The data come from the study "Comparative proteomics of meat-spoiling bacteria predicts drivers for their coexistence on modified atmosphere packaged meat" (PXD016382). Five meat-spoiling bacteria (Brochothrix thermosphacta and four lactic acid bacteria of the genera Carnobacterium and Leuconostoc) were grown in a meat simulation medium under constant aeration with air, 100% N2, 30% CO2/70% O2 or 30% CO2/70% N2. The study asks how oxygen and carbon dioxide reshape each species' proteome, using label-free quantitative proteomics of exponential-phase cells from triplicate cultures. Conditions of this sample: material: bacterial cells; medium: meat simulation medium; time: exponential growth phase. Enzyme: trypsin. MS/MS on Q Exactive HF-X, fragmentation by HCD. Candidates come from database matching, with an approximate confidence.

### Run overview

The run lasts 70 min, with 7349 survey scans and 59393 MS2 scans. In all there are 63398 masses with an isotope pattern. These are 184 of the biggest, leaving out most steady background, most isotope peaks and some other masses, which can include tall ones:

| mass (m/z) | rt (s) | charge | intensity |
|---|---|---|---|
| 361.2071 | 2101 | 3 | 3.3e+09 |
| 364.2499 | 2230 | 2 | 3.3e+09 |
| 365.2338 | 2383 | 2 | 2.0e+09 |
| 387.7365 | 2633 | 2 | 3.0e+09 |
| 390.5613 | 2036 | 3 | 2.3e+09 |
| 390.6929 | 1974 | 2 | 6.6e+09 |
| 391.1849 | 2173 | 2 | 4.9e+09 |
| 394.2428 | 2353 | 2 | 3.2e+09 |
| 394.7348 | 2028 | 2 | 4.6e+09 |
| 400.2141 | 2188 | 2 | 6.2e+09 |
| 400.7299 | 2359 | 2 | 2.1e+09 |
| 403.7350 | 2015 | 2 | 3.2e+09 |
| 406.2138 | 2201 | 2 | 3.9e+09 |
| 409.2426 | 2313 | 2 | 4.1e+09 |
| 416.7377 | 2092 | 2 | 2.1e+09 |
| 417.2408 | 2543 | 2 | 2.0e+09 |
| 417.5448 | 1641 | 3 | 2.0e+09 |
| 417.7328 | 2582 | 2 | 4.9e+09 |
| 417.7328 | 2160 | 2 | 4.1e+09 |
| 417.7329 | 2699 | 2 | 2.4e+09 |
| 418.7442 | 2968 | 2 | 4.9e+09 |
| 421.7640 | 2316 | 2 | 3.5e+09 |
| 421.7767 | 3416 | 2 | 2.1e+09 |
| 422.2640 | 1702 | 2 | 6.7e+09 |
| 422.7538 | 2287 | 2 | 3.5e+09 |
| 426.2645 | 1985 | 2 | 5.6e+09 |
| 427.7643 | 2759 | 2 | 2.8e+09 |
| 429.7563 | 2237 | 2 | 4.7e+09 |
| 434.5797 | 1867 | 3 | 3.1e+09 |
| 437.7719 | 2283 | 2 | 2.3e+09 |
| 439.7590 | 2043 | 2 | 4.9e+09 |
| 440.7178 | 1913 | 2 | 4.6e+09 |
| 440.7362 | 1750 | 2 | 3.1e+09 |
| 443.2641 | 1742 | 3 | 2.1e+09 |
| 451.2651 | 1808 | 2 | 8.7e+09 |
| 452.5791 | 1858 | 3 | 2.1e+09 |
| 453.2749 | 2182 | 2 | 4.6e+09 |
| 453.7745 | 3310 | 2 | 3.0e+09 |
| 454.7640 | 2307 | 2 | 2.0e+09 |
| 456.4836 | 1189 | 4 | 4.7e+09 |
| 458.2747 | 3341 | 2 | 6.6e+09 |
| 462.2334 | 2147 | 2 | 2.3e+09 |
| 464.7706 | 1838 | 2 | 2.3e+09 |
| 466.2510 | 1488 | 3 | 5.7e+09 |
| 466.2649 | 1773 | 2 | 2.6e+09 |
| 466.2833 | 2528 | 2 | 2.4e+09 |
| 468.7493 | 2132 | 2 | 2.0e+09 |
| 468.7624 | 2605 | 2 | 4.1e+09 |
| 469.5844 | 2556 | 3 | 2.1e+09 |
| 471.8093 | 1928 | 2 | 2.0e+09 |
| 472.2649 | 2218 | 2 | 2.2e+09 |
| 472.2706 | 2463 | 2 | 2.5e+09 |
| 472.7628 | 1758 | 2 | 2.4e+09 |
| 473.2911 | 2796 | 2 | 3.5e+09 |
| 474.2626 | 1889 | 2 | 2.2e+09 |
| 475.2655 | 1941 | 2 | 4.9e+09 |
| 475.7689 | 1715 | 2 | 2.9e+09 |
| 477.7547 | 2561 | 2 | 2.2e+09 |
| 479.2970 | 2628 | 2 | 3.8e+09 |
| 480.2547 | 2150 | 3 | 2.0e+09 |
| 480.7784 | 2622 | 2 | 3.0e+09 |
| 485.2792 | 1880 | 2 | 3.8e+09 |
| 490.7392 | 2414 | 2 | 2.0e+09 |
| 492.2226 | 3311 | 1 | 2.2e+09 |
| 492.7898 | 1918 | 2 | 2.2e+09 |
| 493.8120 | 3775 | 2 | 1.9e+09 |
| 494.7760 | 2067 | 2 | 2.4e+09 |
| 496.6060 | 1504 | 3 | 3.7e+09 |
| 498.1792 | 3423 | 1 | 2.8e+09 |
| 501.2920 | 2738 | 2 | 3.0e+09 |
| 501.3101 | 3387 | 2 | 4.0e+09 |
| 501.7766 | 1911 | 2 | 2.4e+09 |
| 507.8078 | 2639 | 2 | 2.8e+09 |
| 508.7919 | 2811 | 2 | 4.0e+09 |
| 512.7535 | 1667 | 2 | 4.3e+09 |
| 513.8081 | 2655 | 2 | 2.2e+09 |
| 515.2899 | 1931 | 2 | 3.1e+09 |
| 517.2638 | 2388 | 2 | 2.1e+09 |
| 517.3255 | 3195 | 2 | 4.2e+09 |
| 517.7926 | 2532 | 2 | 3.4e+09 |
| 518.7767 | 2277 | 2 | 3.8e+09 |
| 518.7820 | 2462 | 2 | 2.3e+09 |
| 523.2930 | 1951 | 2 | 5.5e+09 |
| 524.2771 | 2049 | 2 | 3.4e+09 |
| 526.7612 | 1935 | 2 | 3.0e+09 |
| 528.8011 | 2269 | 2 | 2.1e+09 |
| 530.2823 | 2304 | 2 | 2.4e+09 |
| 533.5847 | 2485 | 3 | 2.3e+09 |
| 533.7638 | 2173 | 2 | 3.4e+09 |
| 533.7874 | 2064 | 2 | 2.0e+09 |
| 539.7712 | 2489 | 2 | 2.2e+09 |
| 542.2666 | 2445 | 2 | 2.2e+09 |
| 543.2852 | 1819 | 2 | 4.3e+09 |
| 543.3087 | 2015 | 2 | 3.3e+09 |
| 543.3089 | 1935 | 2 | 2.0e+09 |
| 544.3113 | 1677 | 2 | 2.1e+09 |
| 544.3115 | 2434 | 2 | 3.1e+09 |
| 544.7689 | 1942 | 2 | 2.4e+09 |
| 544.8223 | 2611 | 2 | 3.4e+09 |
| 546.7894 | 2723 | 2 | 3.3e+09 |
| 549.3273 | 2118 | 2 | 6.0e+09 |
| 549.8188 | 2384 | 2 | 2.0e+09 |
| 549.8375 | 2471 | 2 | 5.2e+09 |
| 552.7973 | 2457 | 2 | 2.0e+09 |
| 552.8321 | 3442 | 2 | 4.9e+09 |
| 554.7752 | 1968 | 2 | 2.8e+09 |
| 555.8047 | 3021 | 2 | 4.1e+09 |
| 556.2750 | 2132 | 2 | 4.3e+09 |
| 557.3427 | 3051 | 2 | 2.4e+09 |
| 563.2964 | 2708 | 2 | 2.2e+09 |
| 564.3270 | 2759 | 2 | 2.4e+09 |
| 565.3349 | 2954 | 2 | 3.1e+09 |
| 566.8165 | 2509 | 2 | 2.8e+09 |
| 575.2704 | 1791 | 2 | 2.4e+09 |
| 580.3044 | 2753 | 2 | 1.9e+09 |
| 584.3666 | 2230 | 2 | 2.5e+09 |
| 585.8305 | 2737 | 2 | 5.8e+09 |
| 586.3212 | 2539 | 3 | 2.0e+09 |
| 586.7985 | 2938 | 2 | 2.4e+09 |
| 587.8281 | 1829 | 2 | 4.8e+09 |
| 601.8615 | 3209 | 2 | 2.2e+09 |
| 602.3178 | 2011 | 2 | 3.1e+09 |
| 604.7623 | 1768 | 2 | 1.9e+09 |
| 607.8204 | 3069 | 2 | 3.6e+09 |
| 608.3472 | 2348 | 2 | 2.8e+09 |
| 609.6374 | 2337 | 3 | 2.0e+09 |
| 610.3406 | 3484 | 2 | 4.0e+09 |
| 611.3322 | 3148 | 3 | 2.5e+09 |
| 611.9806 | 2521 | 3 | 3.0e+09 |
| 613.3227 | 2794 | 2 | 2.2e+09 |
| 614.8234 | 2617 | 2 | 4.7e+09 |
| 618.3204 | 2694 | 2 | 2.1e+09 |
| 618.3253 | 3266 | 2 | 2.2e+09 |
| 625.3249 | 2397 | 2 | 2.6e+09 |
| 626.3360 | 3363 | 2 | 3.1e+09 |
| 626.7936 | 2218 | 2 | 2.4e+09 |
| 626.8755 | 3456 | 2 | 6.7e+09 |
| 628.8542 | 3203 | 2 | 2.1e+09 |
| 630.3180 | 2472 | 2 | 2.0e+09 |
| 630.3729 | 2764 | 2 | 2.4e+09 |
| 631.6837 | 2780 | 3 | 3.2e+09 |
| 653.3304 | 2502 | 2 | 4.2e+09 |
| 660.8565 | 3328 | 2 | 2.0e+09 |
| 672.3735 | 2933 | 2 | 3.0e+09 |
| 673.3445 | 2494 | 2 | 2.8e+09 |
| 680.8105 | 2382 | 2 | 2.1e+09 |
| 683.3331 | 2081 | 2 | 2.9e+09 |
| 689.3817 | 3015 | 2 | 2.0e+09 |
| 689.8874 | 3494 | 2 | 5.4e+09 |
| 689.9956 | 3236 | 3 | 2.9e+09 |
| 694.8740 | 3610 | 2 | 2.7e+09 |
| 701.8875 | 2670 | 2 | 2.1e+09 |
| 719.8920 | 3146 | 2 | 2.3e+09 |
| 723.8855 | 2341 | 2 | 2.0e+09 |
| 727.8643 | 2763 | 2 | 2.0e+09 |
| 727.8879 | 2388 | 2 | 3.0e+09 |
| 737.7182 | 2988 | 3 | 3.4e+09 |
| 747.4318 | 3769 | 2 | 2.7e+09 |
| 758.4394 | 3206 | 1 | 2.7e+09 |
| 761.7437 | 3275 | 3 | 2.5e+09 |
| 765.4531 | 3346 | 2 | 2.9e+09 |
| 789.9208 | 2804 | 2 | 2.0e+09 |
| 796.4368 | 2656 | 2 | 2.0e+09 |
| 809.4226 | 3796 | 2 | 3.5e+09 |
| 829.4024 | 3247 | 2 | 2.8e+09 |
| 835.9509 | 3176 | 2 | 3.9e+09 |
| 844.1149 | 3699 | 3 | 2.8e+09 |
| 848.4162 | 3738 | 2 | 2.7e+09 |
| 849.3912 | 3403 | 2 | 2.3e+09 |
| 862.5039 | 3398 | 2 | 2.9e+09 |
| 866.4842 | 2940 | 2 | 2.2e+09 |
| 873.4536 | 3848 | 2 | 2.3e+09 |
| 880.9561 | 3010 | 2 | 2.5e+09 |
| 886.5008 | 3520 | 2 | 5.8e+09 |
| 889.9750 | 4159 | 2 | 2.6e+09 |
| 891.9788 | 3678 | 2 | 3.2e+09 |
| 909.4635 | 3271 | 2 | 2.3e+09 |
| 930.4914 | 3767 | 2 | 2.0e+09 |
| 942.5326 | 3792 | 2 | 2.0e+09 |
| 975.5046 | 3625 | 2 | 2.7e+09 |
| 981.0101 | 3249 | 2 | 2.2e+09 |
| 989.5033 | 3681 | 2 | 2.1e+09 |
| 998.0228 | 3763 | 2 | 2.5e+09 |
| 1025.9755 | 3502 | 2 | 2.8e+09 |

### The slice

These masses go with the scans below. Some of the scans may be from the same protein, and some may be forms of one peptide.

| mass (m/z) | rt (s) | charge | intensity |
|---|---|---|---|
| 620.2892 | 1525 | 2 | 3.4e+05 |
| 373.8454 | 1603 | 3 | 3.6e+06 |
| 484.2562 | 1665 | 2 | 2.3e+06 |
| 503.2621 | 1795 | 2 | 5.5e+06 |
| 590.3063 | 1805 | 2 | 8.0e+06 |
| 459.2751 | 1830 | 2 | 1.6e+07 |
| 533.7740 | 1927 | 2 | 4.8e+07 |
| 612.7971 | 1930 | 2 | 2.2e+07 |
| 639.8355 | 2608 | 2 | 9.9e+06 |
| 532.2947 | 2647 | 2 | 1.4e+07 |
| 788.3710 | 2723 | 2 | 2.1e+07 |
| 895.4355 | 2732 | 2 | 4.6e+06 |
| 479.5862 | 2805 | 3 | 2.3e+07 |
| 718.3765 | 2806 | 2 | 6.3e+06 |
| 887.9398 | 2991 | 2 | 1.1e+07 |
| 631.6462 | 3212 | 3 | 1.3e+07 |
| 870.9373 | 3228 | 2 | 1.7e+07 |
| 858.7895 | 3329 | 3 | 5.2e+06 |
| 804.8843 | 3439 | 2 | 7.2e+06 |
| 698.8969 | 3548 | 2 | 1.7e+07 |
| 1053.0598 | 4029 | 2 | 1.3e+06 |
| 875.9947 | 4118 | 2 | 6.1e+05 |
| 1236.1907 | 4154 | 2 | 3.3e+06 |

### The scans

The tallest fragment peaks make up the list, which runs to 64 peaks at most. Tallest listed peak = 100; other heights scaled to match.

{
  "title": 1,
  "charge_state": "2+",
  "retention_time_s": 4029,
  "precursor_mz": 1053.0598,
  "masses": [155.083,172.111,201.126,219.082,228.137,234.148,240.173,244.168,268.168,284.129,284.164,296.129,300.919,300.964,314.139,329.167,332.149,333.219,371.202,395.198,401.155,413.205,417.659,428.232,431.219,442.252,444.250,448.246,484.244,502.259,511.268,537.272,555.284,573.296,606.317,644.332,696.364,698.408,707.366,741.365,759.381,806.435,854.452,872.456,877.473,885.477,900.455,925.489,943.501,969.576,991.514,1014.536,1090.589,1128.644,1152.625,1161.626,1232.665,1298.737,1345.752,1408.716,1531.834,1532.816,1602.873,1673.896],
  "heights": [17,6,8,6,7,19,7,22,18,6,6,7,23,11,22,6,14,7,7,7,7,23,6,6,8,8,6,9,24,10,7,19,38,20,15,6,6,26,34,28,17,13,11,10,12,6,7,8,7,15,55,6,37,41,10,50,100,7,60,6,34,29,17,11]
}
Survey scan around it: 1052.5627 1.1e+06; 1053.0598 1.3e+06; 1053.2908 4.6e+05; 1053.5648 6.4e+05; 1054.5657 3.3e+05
Assignments:
ion	m/z
y2 +SK	234.148
y3 +V	333.219
y4 +D	448.246
y6 +SA	606.317
y7 +T	707.366
y8 +V	806.435
y9 +A	877.473
y10 +N	991.514
y11 +V	1090.589
y12 +A	1161.626
y13 +A	1232.665
y14 +I	1345.752
y15 +W	1531.834
y16 +A	1602.873
y17 +A	1673.896
b3 +ETT	332.149
b4 +V	431.219
b5 +A	502.259
b6 +A	573.296
b7 +W	759.381
b8 +I	872.456
b9 +A	943.501
b10 +A	1014.536
b3-18	314.139
b4-18	413.205
b5-18	484.244
b6-18	555.284
b7-18	741.365
b8-18	854.452
b9-18	925.489
int(TV)	201.126
int(AAW)	329.167
int(VAAW)	428.232
int(AAWI)	442.252
Peptide: ETTVAAWIAAVNAVTSADVSK isolated at M+1 (99%)
Source protein: FIG001621: Zinc protease (C122C_0476, A0ABP2B3C5)

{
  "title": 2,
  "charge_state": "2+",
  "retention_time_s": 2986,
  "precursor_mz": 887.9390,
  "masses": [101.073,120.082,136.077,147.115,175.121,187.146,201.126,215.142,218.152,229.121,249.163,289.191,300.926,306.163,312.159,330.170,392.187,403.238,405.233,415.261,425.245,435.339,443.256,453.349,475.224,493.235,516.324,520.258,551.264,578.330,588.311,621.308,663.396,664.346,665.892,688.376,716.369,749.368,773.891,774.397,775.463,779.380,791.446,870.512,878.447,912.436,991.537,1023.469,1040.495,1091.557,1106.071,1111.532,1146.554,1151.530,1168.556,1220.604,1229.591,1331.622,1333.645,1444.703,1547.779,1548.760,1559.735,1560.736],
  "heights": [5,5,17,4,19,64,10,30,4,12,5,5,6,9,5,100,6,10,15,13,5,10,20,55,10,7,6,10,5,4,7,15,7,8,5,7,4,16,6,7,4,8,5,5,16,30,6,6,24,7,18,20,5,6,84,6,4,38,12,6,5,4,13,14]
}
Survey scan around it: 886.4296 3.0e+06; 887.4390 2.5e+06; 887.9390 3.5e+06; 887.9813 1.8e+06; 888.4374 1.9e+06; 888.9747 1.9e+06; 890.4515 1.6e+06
Assignments:
ion	m/z
y1 +R	175.121
y2 +M	306.163
y3 +V	405.233
y4 +D	520.258
y5 +T	621.308
y6 +Q	749.368
y7 +Y	912.436
y8 +Q	1040.495
y9 +A	1111.532
y10 +G	1168.556
y11 +Y	1331.622
y12 +L	1444.703
y13 +D	1559.735
b2 +TI	215.142
b3 +D	330.170
b4 +L	443.256
y8-17	1023.469
y10-17	1151.530
b3-18	312.159
b4-18	425.245
b5-18	588.311
b7-18	716.369
a2	187.146
a4	415.261
int(ID-28)	201.126
int(ID)	229.121
int(DLY)	392.187
imm Q	101.073
imm Y	136.077
y13 M+1	1560.736
Peptide: TIDLYGAQYQTDVMR isolated at M+1 (99%)
Source protein: FIG001621: Zinc protease (C122C_0476, A0ABP2B3C5)

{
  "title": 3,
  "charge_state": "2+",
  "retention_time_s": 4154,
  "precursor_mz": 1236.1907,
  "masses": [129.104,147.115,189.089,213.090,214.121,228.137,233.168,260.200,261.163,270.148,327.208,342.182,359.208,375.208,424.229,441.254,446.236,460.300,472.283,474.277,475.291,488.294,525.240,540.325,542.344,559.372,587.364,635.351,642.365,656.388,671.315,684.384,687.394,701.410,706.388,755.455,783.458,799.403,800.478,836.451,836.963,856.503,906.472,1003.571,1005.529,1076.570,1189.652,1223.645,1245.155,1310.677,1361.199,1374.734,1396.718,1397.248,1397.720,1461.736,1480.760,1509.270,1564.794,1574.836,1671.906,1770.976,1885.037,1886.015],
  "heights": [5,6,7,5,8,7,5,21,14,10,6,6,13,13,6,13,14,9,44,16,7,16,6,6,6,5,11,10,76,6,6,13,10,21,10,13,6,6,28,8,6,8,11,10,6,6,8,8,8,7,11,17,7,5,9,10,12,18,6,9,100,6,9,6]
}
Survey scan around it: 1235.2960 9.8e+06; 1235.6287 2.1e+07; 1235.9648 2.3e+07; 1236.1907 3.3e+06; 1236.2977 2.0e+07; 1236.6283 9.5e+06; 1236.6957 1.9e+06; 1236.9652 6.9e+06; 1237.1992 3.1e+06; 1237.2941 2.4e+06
Assignments:
ion	m/z
y3 +PSR	359.208
y4 +S	446.236
y6 +PV	642.365
y7 +L	755.455
y8 +T	856.503
y9 +F	1003.571
y10 +W	1189.652
y12 +GQ	1374.734
y14 +SL	1574.836
y15 +P	1671.906
y15(2+)	836.451
y16 +V	1770.976
y17 +N	1885.037
b2 +IF	261.163
b5 +VGA	488.294
b6 +V	587.364
b7 +N	701.410
b8 +V	800.478
y3-17	342.182
b7-17	684.384
b8-17	783.458
a2	233.168
a5	460.300
int(VN)	214.121
int(VGA)	228.137
int(VGAV)	327.208
int(FVGA)	375.208
Peptide: IFVGAVNVPSLGQWFTLPVSPSR (99%)
Source protein: Antirestriction protein ArdA (KIJ12_01815, A0A9Q3XSD2)

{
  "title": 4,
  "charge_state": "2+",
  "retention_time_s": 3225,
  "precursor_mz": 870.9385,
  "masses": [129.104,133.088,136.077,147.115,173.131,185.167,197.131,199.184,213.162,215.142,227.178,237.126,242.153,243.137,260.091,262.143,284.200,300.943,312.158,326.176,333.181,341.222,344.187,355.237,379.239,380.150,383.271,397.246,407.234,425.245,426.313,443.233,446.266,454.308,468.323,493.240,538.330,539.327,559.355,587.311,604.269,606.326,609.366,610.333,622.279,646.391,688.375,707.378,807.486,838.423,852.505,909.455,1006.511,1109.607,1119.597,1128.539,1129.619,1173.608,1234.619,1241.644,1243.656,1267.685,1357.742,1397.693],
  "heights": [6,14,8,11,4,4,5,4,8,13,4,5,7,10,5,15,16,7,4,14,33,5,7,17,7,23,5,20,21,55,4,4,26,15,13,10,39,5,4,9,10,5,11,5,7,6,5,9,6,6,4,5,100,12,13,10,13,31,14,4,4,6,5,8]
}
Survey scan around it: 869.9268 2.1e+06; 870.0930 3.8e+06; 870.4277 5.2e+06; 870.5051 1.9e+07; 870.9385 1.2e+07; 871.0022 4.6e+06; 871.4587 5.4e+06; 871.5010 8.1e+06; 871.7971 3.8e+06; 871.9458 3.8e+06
Assignments:
ion	m/z
y5	493.240
y6 +I	606.326
y7 +T	707.378
y8 +M	838.423
y9 +A	909.455
y10 +P	1006.511
y11 +L	1119.597
y12 +D	1234.619
y13 +Y	1397.693
b2 +EL	243.137
b3 +T	344.187
b5 +YD	622.279
b3-18	326.176
b5-18	604.269
a2	215.142
int(TYD)	380.150
imm Y	136.077
Peptide: ELTYDLPAMTISSSGR (99%)
Source protein: FIG001621: Zinc protease (C122C_0476, A0ABP2B3C5)
Looks chimeric with: LVAVALPQGDM(ox)ALNIAK [z=2] - y1 147.115, b2 213.162, b3 284.200, b4 383.271, b5 454.308, y11 1173.608

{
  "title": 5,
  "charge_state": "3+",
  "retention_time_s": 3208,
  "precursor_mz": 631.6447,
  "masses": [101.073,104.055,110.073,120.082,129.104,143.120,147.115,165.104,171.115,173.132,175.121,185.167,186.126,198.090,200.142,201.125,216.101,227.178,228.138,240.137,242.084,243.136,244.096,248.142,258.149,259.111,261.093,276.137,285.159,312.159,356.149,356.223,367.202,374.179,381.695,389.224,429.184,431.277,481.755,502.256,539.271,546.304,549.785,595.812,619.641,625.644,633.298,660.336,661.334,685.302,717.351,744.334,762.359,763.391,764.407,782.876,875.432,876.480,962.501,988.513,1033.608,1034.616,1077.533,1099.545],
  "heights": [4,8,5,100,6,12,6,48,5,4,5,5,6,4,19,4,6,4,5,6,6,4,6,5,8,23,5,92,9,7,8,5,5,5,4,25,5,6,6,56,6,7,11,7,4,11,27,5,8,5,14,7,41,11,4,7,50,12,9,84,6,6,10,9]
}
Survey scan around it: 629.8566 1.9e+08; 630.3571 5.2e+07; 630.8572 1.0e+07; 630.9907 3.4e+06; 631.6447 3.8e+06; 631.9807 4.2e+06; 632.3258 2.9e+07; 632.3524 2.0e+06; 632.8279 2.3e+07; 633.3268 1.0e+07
Assignments:
ion	m/z
y1 +R	175.121
y3 +KQ	431.277
y4 +D	546.304
y5 +D	661.334
y6(2+) +T	381.695
y8 +SL	962.501
y8(2+)	481.755
y9 +D	1077.533
y9(2+)	539.271
y10(2+) +L	595.812
y11(2+) +E	660.336
y12(2+) +N	717.351
y13(2+) +M	782.876
b2 +QS	216.101
b2-18	198.090
b3-17	312.159
b6-18	685.302
a1	101.073
precursor-18(3+)	625.644
imm M	104.055
Peptide: QSLMNELDSLTDDKQR (99%)
Source protein: FIG001621: Zinc protease (C122C_0476, A0ABP2B3C5)
Looks chimeric with: FQLLEMPEEK [z=2] - y1 147.115, b2 276.137, b3 389.224, y4 502.256, y5 633.298, y7 875.432, y8 988.513

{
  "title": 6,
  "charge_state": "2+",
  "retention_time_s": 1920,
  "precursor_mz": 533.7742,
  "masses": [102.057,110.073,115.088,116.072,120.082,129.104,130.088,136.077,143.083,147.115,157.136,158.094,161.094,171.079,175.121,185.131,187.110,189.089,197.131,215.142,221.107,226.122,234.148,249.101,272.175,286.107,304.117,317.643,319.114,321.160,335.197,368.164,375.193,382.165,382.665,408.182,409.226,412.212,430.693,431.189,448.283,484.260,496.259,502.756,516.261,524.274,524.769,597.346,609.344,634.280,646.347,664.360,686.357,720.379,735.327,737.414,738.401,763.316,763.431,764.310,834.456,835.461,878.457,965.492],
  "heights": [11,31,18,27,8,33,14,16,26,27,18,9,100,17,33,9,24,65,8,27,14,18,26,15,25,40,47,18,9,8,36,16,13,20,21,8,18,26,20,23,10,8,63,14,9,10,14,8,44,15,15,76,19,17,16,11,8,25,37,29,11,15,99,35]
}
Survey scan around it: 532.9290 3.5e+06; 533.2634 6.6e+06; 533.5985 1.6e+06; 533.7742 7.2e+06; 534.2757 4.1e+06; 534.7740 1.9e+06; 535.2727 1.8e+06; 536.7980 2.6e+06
Assignments:
ion	m/z
y1 +K	147.115
y2 +S	234.148
y3 +T	335.197
y4 +L	448.283
y6 +ES	664.360
y7 +V	763.431
y8 +D	878.457
y9 +S	965.492
b2 +TS	189.089
b3 +D	304.117
y1-18	129.104
y1-17	130.088
y6-18	646.347
b2-18	171.079
b3-18	286.107
a2	161.094
precursor-18(2+)	524.769
int(LT-18)	197.131
int(LT)	215.142
imm E	102.057
Peptide: TSDVESLTSK (99%)
Source protein: FIG001621: Zinc protease (C122C_0476, A0ABP2B3C5)

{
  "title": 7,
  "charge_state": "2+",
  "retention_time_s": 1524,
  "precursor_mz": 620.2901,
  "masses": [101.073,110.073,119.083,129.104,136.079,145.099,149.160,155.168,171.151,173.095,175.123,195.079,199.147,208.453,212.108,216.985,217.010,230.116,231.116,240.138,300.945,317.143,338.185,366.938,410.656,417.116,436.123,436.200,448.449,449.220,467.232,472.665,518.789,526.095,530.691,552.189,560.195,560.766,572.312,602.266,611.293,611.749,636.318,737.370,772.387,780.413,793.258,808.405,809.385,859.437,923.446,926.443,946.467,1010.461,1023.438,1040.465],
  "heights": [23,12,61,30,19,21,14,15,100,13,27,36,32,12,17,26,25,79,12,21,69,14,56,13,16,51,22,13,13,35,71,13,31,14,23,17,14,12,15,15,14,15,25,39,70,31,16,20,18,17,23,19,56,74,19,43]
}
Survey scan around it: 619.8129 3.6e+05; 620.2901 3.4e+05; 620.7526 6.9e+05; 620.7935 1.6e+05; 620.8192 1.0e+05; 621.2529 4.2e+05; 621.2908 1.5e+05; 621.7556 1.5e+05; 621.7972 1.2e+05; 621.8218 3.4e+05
Assignments:
ion	m/z
y1 +R	175.123
y3 +NM(ox)	436.200
y5 +SL	636.318
y6 +T	737.370
y7 +A	808.405
y8 +D	923.446
y9 +S	1010.461
b2 +TQ	230.116
b3 +S	317.143
y8-64	859.437
y9-64	946.467
y10-18(2+)	560.766
b2-18	212.108
precursor-18(2+)	611.293
imm Q	101.073
Peptide: TQSDATSLNM(ox)R (90%)
Source protein: Transcriptional regulator (KIJ12_00380, A0A9Q3XSG5)

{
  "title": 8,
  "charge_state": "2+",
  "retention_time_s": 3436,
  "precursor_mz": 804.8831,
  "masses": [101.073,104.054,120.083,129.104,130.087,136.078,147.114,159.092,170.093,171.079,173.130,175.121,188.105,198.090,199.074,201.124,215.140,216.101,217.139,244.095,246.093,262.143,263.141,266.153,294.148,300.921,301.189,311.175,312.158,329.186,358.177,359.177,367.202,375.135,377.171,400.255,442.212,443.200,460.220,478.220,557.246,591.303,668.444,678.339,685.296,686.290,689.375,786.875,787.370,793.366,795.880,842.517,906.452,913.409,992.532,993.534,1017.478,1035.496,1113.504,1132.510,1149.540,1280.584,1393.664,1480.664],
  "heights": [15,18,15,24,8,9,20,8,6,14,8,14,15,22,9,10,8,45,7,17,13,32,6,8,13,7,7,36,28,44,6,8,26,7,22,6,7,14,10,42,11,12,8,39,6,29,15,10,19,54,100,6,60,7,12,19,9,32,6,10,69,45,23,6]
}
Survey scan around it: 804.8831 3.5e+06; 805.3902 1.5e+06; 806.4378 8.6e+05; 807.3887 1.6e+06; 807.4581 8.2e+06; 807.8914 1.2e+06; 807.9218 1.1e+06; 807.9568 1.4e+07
Against scan 5, this peptide measures about 284.16 Da lighter. Shared peaks include scan 5's b2. Moved by the same mass: that scan's y3 to 147.114 (y1 here), y4 to 262.143 (y2 here), y5 to 377.171 (y3 here), y8 to 678.339 (y6 here), y9 to 793.366 (y7 here).
Assignments:
ion	m/z
y1 +K	147.114
y2 +D	262.143
y3 +D	377.171
y4 +T	478.220
y5 +L	591.303
y6 +S	678.339
y7 +D	793.366
y8 +L	906.452
y9 +E	1035.496
y10 +N	1149.540
y11 +M	1280.584
y12 +L	1393.664
b2 +QS	216.101
b3 +L	329.186
y1-18	129.104
y1-17	130.087
y9-18	1017.478
y10-17	1132.510
b2-18	198.090
b2-17	199.074
b3-18	311.175
b3-17	312.158
b4-18	442.212
b4-17	443.200
b5-17	557.246
b6-17	686.290
a1	101.073
a2	188.105
a3	301.189
precursor-18(2+)	795.880
int(SL-28)	173.130
int(SL)	201.124
int(LT)	215.140
int(NE)	244.095
int(MN)	246.093
int(LMN)	359.177
int(MNE)	375.135
imm M	104.054
Peptide: QSLMNELDSLTDDK (99%)
Source protein: FIG001621: Zinc protease (C122C_0476, A0ABP2B3C5)

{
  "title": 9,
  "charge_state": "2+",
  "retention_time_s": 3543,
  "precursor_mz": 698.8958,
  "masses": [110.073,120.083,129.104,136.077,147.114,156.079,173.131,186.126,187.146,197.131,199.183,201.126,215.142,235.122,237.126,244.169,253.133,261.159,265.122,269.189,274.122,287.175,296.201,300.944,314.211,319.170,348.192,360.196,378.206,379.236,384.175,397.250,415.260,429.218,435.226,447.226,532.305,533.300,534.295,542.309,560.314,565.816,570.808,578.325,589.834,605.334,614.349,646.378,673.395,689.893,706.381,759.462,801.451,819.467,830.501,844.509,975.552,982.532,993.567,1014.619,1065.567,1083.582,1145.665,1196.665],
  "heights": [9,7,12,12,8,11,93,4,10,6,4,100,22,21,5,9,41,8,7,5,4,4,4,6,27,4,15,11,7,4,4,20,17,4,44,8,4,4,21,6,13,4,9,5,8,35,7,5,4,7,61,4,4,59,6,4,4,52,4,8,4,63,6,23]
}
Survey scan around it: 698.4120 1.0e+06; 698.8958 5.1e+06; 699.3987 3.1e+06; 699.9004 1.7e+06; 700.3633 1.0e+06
Assignments:
ion	m/z
y1 +K	147.114
y2 +N	261.159
y3 +S	348.192
y4 +S	435.226
y5 +V	534.295
y6 +A	605.334
y7 +T	706.381
y8 +L	819.467
y9 +Y	982.532
y10 +T	1083.582
y11 +L	1196.665
b2 +SL	201.126
b3 +L	314.211
b4 +T	415.260
b5 +Y	578.325
y1-18	129.104
y8-18	801.451
y10-18	1065.567
y11-18(2+)	589.834
y12-18(2+)	646.378
b3-18	296.201
b4-18	397.250
b5-18	560.314
b6-18	673.395
a2	173.131
precursor-18(2+)	689.893
int(LT-28)	187.146
int(LT-18)	197.131
int(LT)	215.142
int(TY-28)	237.126
int(TY)	265.122
int(LTY-18)	360.196
int(LTY)	378.206
imm Y	136.077
Peptide: SLLTYLTAVSSNK (99%)
Source protein: FIG001621: Zinc protease (C122C_0476, A0ABP2B3C5)

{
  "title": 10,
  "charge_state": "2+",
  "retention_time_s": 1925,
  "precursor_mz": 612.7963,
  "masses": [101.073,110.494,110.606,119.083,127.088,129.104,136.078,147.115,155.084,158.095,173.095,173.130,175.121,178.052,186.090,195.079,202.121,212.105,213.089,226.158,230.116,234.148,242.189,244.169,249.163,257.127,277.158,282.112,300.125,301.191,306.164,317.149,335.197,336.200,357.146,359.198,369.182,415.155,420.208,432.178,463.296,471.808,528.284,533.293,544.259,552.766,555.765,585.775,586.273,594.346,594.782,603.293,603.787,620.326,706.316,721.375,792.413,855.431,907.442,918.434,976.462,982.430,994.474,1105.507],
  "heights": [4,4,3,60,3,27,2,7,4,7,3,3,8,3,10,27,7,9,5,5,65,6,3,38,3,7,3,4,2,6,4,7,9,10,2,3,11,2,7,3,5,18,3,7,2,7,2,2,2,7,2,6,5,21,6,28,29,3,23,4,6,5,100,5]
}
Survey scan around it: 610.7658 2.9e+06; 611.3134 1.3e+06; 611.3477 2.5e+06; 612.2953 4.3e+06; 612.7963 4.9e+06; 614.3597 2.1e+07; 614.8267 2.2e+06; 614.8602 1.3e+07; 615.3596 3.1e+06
Assignments:
ion	m/z
y1 +R	175.121
y2 +M	306.164
y3 +N	420.208
y4 +L	533.293
y5 +S	620.326
y6 +T	721.375
y7 +A	792.413
y8 +D	907.442
y9 +S	994.474
b2 +TQ	230.116
b3 +S	317.149
b4 +D	432.178
b9	918.434
y1-17	158.095
y9-18	976.462
y10-17	1105.507
y10-18(2+)	552.766
b2-18	212.105
b2-17	213.089
b3-17	300.125
b4-17	415.155
a2	202.121
precursor-18(2+)	603.293
precursor-17(2+)	603.787
int(AT-18)	155.084
int(AT)	173.095
imm Q	101.073
Peptide: TQSDATSLNMR isolated at M+1 (99%)
Source protein: Transcriptional regulator (KIJ12_00380, A0A9Q3XSG5)

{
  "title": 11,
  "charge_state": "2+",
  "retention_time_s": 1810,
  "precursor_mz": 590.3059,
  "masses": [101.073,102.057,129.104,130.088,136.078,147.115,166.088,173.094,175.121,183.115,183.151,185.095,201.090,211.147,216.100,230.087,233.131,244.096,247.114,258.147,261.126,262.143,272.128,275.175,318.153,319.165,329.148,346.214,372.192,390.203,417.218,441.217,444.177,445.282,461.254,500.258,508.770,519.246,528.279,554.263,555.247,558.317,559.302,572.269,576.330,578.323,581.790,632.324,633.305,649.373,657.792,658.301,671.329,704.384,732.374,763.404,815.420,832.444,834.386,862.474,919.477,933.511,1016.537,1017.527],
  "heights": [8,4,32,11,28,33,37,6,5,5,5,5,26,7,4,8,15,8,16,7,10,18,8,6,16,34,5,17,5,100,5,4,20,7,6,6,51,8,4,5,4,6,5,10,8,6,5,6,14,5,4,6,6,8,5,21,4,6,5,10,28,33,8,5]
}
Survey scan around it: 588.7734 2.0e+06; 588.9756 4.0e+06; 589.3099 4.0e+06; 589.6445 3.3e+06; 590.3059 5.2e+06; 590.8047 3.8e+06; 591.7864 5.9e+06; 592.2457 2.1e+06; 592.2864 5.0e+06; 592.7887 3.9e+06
Assignments:
ion	m/z
y1 +K	147.115
y2 +Q	275.175
y3 +A	346.214
y4 +V	445.282
y5 +M	576.330
y6 +Q	704.384
y7 +Q	832.444
y8 +S	919.477
y9 +P	1016.537
y9(2+)	508.770
b2 +YP	261.126
b7	834.386
y1-18	129.104
y1-17	130.088
y2-17	258.147
y5-17	559.302
y7-17	815.420
y9-17(2+)	500.258
a2	233.131
precursor-17(2+)	581.790
int(PSQQ)	441.217
int(PSQQMV)	671.329
imm Q	101.073
imm Y	136.078
Peptide: YPSQQMVAQK (90%)
Source protein: FIG001621: Zinc protease (C122C_0476, A0ABP2B3C5)
Looks chimeric with: VM(ox)AVNAGSSSLK [z=2] - b2 247.114, b3 318.153, y6 578.323, y8 763.404, y9 862.474, y10 933.511

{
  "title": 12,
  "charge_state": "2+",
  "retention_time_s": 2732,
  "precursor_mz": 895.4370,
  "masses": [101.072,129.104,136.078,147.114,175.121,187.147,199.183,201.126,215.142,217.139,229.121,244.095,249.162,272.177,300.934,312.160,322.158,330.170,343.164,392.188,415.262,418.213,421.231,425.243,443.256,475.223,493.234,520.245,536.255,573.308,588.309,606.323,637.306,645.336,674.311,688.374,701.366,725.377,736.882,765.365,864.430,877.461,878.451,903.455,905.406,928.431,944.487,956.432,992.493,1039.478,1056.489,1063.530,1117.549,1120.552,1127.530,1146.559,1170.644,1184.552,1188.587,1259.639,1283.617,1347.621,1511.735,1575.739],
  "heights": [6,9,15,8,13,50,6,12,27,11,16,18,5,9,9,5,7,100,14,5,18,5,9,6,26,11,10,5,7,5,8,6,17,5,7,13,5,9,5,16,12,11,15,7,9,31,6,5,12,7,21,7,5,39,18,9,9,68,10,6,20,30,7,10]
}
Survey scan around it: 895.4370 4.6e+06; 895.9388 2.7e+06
Assignments:
ion	m/z
y1 +R	175.121
y2 +M(ox)	322.158
y3 +V	421.231
y4 +D	536.255
y5 +T	637.306
y6 +Q	765.365
y7 +Y	928.431
y8 +Q	1056.489
y9 +A	1127.530
y10 +G	1184.552
y11 +Y	1347.621
y11(2+)	674.311
y13 +DL	1575.739
b2 +TI	215.142
b3 +D	330.170
b4 +L	443.256
b5 +Y	606.323
y5-64	573.308
y6-64	701.366
y7-64	864.430
y8-64	992.493
y9-64	1063.530
y10-64	1120.552
y11-64	1283.617
y13-64	1511.735
b3-18	312.160
b4-18	425.243
b5-18	588.309
b6-18	645.336
a2	187.147
a4	415.262
int(ID-28)	201.126
int(ID)	229.121
int(DLY)	392.188
imm Q	101.072
imm Y	136.078
Peptide: TIDLYGAQYQTDVM(ox)R (99%)
Source protein: FIG001621: Zinc protease (C122C_0476, A0ABP2B3C5)

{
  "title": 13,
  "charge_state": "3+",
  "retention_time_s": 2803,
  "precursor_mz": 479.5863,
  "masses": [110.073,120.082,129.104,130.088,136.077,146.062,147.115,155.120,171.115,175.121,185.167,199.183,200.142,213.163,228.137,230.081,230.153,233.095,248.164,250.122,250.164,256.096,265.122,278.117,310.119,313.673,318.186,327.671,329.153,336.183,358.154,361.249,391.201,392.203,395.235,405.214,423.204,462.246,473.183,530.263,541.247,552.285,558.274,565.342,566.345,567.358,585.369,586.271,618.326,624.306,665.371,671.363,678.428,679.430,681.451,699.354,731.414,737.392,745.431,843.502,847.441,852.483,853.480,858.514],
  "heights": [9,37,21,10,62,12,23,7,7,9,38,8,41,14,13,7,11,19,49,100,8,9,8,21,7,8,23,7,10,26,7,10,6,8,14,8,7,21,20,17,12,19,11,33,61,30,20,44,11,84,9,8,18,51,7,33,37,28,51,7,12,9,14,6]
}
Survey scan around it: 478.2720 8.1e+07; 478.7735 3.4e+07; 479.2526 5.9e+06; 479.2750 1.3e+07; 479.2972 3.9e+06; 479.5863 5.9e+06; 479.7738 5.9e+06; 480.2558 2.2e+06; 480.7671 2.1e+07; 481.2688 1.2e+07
Assignments:
ion	m/z
y1 +K	147.115
y2 +T	248.164
y3 +F	395.235
y6 +GGD	624.306
y7 +L	737.392
b3 +YGH	358.154
b4 +D	473.183
b5 +L	586.271
b6 +I	699.354
y1-18	129.104
y1-17	130.088
y2-18	230.153
a5	558.274
a6	671.363
int(LGG)	228.137
int(GGD)	230.081
int(GHD)	310.119
int(GHDL)	423.204
imm H	110.073
imm F	120.082
imm Y	136.077
Peptide: YGHDLILGGDFTK isolated at M+1 (99%)
Source protein: Antirestriction protein ArdA (KIJ12_01815, A0A9Q3XSD2)

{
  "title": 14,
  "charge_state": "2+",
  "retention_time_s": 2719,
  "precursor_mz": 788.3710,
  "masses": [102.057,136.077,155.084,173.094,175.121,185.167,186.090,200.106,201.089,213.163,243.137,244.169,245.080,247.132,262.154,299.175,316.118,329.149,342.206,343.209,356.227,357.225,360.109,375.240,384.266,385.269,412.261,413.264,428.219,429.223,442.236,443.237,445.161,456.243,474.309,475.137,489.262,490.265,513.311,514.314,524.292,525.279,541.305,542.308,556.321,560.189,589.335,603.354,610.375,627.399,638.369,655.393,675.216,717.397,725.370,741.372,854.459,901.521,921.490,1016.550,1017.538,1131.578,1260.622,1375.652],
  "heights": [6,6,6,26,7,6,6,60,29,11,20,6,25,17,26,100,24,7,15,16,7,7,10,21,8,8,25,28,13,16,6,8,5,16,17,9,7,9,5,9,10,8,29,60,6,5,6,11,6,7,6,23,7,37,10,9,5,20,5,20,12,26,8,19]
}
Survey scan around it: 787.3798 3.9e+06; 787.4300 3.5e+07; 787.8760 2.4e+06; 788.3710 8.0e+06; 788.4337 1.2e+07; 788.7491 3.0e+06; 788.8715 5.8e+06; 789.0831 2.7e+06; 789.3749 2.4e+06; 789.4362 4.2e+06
Assignments:
ion	m/z
y1 +R	175.121
y2 +S	262.154
y3 +I	375.240
y4 +V	474.309
y5 +E	603.354
y6 +N	717.397
y8 +LA	901.521
y9 +D	1016.550
y10 +D	1131.578
y11 +E	1260.622
y12 +D	1375.652
b2 +AE	201.089
b3 +D	316.118
b4 +E	445.161
b5 +D	560.189
b6 +D	675.216
y3-18	357.225
a2	173.094
int(LAN)	299.175
int(EVI)	342.206
int(DED)	360.109
int(LANE)	428.219
int(DEDD)	475.137
imm E	102.057
Peptide: AEDEDDLANEVISR (99%)
Source protein: Antirestriction protein ArdA (KIJ12_01815, A0A9Q3XSD2)
Looks chimeric with: KANEPANPVINQAYIGPMPPDK [z=3] - b7 725.370, y7 741.372, y8 854.459, b9 921.490

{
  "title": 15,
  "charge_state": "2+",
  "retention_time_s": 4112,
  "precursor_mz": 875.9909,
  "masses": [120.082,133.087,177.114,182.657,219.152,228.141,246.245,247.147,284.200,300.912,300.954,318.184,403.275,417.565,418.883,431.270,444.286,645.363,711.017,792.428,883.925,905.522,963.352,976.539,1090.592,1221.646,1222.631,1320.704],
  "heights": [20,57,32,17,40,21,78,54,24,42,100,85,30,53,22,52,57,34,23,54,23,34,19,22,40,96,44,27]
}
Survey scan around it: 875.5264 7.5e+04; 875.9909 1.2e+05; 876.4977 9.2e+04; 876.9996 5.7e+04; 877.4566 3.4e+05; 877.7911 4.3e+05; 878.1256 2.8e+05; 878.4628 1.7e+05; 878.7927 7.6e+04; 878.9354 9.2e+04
Assignments:
ion	m/z
y4	444.286
y7 +GGS	645.363
y8 +F	792.428
y9 +L	905.522
y10 +A	976.539
y11 +N	1090.592
y12 +M	1221.646
y13 +V	1320.704
b2 +FV	247.147
b3 +A	318.184
b4 +L	431.270
a2	219.152
a4	403.275
int(VAL)	284.200
imm F	120.082
Peptide: FVALVMNALFGGSPLSK (99%)
Source protein: FIG001621: Zinc protease (C122C_0476, A0ABP2B3C5)

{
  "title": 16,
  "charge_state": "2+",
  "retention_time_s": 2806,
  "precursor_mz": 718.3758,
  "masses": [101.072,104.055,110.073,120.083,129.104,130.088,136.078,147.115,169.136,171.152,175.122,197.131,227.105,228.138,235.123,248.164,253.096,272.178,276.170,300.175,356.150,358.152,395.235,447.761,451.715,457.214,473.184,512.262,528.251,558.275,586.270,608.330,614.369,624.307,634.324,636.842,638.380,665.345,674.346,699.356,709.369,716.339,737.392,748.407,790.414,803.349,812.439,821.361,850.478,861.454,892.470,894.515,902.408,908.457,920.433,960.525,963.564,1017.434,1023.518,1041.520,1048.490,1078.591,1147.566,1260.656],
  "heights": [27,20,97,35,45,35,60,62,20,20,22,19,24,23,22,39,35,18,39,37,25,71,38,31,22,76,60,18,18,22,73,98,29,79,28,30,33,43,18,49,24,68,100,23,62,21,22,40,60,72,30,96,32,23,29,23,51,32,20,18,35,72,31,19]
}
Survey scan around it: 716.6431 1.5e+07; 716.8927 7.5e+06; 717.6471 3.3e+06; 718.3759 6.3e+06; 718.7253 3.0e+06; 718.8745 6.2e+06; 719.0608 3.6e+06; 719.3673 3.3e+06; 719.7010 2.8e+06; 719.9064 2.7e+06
Assignments:
ion	m/z
y1 +K	147.115
y2 +T	248.164
y3 +F	395.235
y6 +GGD	624.307
y7 +L	737.392
y8 +I	850.478
y9 +L	963.564
y10 +D	1078.591
y11(2+) +H	608.330
y12(2+) +G	636.842
b3 +YGH	358.152
b4 +D	473.184
b5 +L	586.270
b6 +I	699.356
b7 +L	812.439
b10 +GGD	1041.520
y1-18	129.104
y1-17	130.088
a5	558.275
precursor-18(2+)	709.369
int(LGG)	228.138
int(HD)	253.096
imm H	110.073
imm F	120.083
imm Y	136.078
Peptide: YGHDLILGGDFTK (99%)
Source protein: Antirestriction protein ArdA (KIJ12_01815, A0A9Q3XSD2)
Looks chimeric with: HISAGQALNMLDGEPNNDTR [z=3] - y1 175.122, y2 276.170, b7 665.345, y6 716.339, b9 892.470, y8 902.408, y9 1017.434, b10 1023.518

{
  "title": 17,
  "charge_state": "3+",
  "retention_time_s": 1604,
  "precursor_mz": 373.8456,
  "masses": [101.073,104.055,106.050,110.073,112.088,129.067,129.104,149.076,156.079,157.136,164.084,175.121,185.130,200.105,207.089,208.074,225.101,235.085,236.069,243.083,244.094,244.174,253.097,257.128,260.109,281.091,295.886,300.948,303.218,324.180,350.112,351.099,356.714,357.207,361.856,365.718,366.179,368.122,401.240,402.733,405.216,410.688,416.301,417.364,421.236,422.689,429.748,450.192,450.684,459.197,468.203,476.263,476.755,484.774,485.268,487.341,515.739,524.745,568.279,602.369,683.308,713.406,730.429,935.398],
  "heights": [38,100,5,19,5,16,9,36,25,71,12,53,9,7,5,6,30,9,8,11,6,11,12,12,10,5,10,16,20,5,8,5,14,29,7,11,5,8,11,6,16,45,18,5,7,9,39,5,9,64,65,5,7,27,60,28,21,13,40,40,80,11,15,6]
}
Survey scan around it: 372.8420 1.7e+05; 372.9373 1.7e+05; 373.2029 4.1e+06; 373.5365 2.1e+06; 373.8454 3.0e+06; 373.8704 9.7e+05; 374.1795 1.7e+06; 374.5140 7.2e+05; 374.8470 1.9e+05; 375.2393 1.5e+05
Assignments: no assignments
Peptide: unidentified

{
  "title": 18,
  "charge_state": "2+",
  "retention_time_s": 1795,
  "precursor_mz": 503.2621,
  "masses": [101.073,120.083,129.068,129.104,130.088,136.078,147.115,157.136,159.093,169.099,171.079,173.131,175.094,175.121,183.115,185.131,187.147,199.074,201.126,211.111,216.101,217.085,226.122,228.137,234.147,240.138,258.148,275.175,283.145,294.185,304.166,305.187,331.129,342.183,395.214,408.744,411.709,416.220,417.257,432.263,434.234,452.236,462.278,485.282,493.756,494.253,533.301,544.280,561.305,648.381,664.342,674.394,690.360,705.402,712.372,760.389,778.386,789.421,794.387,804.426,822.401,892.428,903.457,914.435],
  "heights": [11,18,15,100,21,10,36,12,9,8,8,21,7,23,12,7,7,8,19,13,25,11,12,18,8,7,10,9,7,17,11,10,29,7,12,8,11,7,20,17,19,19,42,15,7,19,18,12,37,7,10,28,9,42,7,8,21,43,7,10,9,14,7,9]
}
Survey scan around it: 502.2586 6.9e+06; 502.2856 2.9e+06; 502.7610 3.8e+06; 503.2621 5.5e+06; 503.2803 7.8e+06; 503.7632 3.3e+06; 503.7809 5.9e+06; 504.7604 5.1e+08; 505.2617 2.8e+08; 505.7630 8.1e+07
Assignments:
ion	m/z
y1 +K	147.115
y3 +SA	305.187
y4 +E	434.234
y5 +V	533.301
y6 +M	664.342
y7 +N	778.386
y8 +N	892.428
b2 +LN	228.137
b3 +N	342.183
y1-18	129.104
y1-17	130.088
y2-17	201.126
y4-18	416.220
y5-18(2+)	258.148
b2-17	211.111
precursor-18(2+)	494.253
Peptide: LNNMVESAK (99%)
Source protein: Antirestriction protein ArdA (KIJ12_01815, A0A9Q3XSD2)

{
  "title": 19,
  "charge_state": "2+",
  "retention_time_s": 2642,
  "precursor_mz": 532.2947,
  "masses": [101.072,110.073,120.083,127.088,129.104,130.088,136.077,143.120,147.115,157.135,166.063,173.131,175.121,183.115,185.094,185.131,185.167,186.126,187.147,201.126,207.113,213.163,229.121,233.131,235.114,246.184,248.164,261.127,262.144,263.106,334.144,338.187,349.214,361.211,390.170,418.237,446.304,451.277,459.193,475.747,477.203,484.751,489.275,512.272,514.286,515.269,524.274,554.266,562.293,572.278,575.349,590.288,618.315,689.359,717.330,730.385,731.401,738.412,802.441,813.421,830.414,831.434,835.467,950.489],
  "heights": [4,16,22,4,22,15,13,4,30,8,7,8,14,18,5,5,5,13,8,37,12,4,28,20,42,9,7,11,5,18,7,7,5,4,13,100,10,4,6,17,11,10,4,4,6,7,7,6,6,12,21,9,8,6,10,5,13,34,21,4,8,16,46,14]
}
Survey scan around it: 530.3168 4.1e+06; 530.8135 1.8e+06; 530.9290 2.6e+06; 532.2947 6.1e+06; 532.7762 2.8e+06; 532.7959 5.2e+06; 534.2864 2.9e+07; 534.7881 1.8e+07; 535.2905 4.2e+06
Assignments:
ion	m/z
y1 +K	147.115
y2 +V	246.184
y4 +SI	446.304
y5 +E	575.349
y6 +Y	738.412
y7 +P	835.467
y7(2+)	418.237
y8 +D	950.489
y8(2+)	475.747
b2 +ID	229.121
y1-18	129.104
y1-17	130.088
a2	201.126
int(IV-28)	185.167
int(IV)	213.163
int(PY-28)	233.131
int(PY)	261.127
int(PYE)	390.170
int(PYES)	477.203
int(PYESI)	590.288
int(PYESIV)	689.359
imm Y	136.077
Peptide: IDPYESIVK (99%)
Source protein: Antirestriction protein ArdA (KIJ12_01815, A0A9Q3XSD2)

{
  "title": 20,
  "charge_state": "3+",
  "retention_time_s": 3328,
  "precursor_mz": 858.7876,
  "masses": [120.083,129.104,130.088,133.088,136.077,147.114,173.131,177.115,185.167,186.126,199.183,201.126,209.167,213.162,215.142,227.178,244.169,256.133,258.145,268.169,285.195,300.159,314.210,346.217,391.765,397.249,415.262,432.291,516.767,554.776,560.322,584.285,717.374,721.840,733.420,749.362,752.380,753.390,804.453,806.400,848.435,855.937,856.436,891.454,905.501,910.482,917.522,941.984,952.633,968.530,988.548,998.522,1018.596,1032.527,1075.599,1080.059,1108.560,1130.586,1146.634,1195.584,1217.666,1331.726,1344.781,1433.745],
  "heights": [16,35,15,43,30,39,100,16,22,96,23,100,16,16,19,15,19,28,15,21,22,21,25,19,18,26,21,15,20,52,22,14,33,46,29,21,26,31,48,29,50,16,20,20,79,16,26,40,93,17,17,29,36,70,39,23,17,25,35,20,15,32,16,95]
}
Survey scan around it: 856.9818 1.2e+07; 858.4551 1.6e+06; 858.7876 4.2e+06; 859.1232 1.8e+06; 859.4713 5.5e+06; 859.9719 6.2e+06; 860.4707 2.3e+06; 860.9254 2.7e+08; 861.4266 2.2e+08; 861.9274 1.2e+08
Assignments:
ion	m/z
y1 +K	147.114
y3 +AQ	346.217
y7	848.435
y9 +PS	1032.527
y9(2+)	516.767
y10 +Y	1195.584
y14(2+)	806.400
y15(2+) +V	855.937
y16(2+) +A	891.454
y17(2+) +T	941.984
y18(2+) +L	998.522
y19(2+) +Y	1080.059
y20(2+) +T	1130.586
b2 +SL	201.126
b3 +L	314.210
b4 +T	415.262
y1-18	129.104
y1-17	130.088
y2-17	258.145
y9-64	968.530
b4-18	397.249
b5-18	560.322
a2	173.131
imm Y	136.077
y15(2+) M+1	856.436
Peptide: SLLTYLTAVSSNKYPSQQM(ox)VAQK isolated at M+1 (99%)
Source protein: FIG001621: Zinc protease (C122C_0476, A0ABP2B3C5)

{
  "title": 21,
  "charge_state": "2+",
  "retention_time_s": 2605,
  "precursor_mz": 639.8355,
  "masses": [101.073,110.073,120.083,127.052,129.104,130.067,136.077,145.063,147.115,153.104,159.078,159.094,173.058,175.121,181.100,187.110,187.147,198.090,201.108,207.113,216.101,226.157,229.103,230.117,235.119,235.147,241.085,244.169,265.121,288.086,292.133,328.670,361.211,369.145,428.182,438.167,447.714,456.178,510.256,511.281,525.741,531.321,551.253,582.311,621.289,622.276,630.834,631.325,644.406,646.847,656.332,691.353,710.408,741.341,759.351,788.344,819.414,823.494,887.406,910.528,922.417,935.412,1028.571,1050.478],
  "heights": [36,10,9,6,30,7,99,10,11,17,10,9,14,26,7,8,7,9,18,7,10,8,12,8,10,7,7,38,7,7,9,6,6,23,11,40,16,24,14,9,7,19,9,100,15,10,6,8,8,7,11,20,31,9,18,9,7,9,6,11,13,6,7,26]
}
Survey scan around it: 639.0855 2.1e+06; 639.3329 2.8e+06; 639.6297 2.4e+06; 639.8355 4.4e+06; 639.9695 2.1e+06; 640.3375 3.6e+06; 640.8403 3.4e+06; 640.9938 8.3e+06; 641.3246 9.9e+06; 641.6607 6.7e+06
Assignments:
ion	m/z
y1 +R	175.121
y4 +PFY	582.311
y5 +K	710.408
y6 +L	823.494
y7 +S	910.528
b2 +(pyro)-QE	241.085
b3 +Q	369.145
b4 +S	456.178
y8-17(2+)	511.281
b4-18	438.167
b5-18	551.253
a4	428.182
precursor-18(2+)	630.834
precursor-17(2+)	631.325
int(QS-18)	198.090
int(QS)	216.101
int(KP)	226.157
imm Q	101.073
imm F	120.083
imm Y	136.077
Peptide: (pyro)-QEQSLKPFYR (99%)
Source protein: FIG001621: Zinc protease (C122C_0476, A0ABP2B3C5)

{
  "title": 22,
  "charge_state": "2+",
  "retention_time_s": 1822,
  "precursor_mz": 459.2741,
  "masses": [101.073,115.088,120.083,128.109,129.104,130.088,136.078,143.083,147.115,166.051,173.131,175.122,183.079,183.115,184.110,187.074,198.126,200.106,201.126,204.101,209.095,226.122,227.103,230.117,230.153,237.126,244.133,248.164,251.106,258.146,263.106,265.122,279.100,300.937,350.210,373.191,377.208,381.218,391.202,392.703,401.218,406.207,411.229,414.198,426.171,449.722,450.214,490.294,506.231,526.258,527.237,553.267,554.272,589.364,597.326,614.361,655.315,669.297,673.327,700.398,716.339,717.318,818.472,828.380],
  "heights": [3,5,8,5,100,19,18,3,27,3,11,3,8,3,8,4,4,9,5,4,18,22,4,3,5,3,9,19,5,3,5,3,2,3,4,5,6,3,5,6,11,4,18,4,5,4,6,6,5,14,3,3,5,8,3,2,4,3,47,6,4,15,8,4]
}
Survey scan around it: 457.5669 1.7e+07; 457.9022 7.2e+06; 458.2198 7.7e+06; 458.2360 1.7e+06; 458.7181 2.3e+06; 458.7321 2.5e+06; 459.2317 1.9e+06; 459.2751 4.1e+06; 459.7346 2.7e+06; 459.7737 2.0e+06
Assignments:
ion	m/z
y1 +K	147.115
y3 +TE	377.208
y4 +L	490.294
y5 +V	589.364
y7 +TQ	818.472
b2 +VT	201.126
y1-18	129.104
y1-17	130.088
y2-18	258.146
y6-17	700.398
y6-18(2+)	350.210
b2-18	183.115
b4-17	411.229
a2	173.131
imm Q	101.073
Peptide: VTQVLTEK (98%)
Source protein: Antirestriction protein ArdA (KIJ12_01815, A0A9Q3XSD2)

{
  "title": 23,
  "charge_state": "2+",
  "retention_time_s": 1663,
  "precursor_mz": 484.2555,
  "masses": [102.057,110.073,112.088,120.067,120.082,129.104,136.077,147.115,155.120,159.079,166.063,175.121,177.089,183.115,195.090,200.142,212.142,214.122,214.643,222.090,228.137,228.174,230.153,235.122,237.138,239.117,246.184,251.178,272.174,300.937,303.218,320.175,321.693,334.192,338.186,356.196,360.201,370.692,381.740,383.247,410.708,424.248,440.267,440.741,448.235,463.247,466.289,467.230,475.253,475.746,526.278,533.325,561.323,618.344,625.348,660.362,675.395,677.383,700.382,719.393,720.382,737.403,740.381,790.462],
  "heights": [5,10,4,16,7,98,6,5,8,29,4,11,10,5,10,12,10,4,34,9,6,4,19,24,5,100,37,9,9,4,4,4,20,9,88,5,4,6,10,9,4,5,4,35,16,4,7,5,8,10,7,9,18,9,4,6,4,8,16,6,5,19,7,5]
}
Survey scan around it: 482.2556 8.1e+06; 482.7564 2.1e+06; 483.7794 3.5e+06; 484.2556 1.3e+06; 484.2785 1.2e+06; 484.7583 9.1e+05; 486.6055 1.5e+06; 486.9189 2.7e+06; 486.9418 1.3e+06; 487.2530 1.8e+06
Assignments: no assignments
Peptide: unassigned

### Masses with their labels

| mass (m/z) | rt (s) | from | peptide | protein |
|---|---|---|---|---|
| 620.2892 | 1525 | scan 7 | TQSDATSLNM(ox)R | Transcriptional regulator (A0A9Q3XSG5) |
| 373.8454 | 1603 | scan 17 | unassigned | - |
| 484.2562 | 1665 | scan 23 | unassigned | - |
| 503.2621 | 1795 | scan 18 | LNNMVESAK | Antirestriction protein ArdA (A0A9Q3XSD2) |
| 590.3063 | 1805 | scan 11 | YPSQQMVAQK | FIG001621: Zinc protease (A0ABP2B3C5) |
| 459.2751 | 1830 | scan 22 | VTQVLTEK | Antirestriction protein ArdA (A0A9Q3XSD2) |
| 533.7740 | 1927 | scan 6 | TSDVESLTSK | FIG001621: Zinc protease (A0ABP2B3C5) |
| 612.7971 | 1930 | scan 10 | TQSDATSLNMR isolated at M+1 | Transcriptional regulator (A0A9Q3XSG5) |
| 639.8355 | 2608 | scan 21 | (pyro)-QEQSLKPFYR | FIG001621: Zinc protease (A0ABP2B3C5) |
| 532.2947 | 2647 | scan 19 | IDPYESIVK | Antirestriction protein ArdA (A0A9Q3XSD2) |
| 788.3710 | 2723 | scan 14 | AEDEDDLANEVISR | Antirestriction protein ArdA (A0A9Q3XSD2) |
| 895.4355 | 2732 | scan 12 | TIDLYGAQYQTDVM(ox)R | FIG001621: Zinc protease (A0ABP2B3C5) |
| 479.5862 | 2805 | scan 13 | YGHDLILGGDFTK isolated at M+1 | Antirestriction protein ArdA (A0A9Q3XSD2) |
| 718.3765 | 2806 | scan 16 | YGHDLILGGDFTK | Antirestriction protein ArdA (A0A9Q3XSD2) |
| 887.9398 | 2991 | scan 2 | TIDLYGAQYQTDVMR isolated at M+1 | FIG001621: Zinc protease (A0ABP2B3C5) |
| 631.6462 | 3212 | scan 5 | QSLMNELDSLTDDKQR | FIG001621: Zinc protease (A0ABP2B3C5) |
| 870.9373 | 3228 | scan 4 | ELTYDLPAMTISSSGR | FIG001621: Zinc protease (A0ABP2B3C5) |
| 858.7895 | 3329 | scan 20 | SLLTYLTAVSSNKYPSQQM(ox)VAQK isolated at M+1 | FIG001621: Zinc protease (A0ABP2B3C5) |
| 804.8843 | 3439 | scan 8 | QSLMNELDSLTDDK | FIG001621: Zinc protease (A0ABP2B3C5) |
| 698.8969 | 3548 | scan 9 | SLLTYLTAVSSNK | FIG001621: Zinc protease (A0ABP2B3C5) |
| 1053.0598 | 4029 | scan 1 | ETTVAAWIAAVNAVTSADVSK isolated at M+1 | FIG001621: Zinc protease (A0ABP2B3C5) |
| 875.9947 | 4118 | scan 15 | FVALVMNALFGGSPLSK | FIG001621: Zinc protease (A0ABP2B3C5) |
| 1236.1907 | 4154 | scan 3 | IFVGAVNVPSLGQWFTLPVSPSR | Antirestriction protein ArdA (A0A9Q3XSD2) |

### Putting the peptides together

- Scans 1, 2, 4, 5, 6, 8, 9, 11, 12, 15, 20 and 21: 11 peptides of FIG001621: Zinc protease (C122C_0476, A0ABP2B3C5). These scans cover residues 43-80, 137-152, 160-185, 226-235, 273-289 and 384-404 of its 423 residues.
- Scans 3, 13, 14, 16, 18, 19 and 22: 6 peptides of Antirestriction protein ArdA (KIJ12_01815, A0A9Q3XSD2). These scans cover residues 9-39, 62-79, 118-131 and 152-164 of its 173 residues.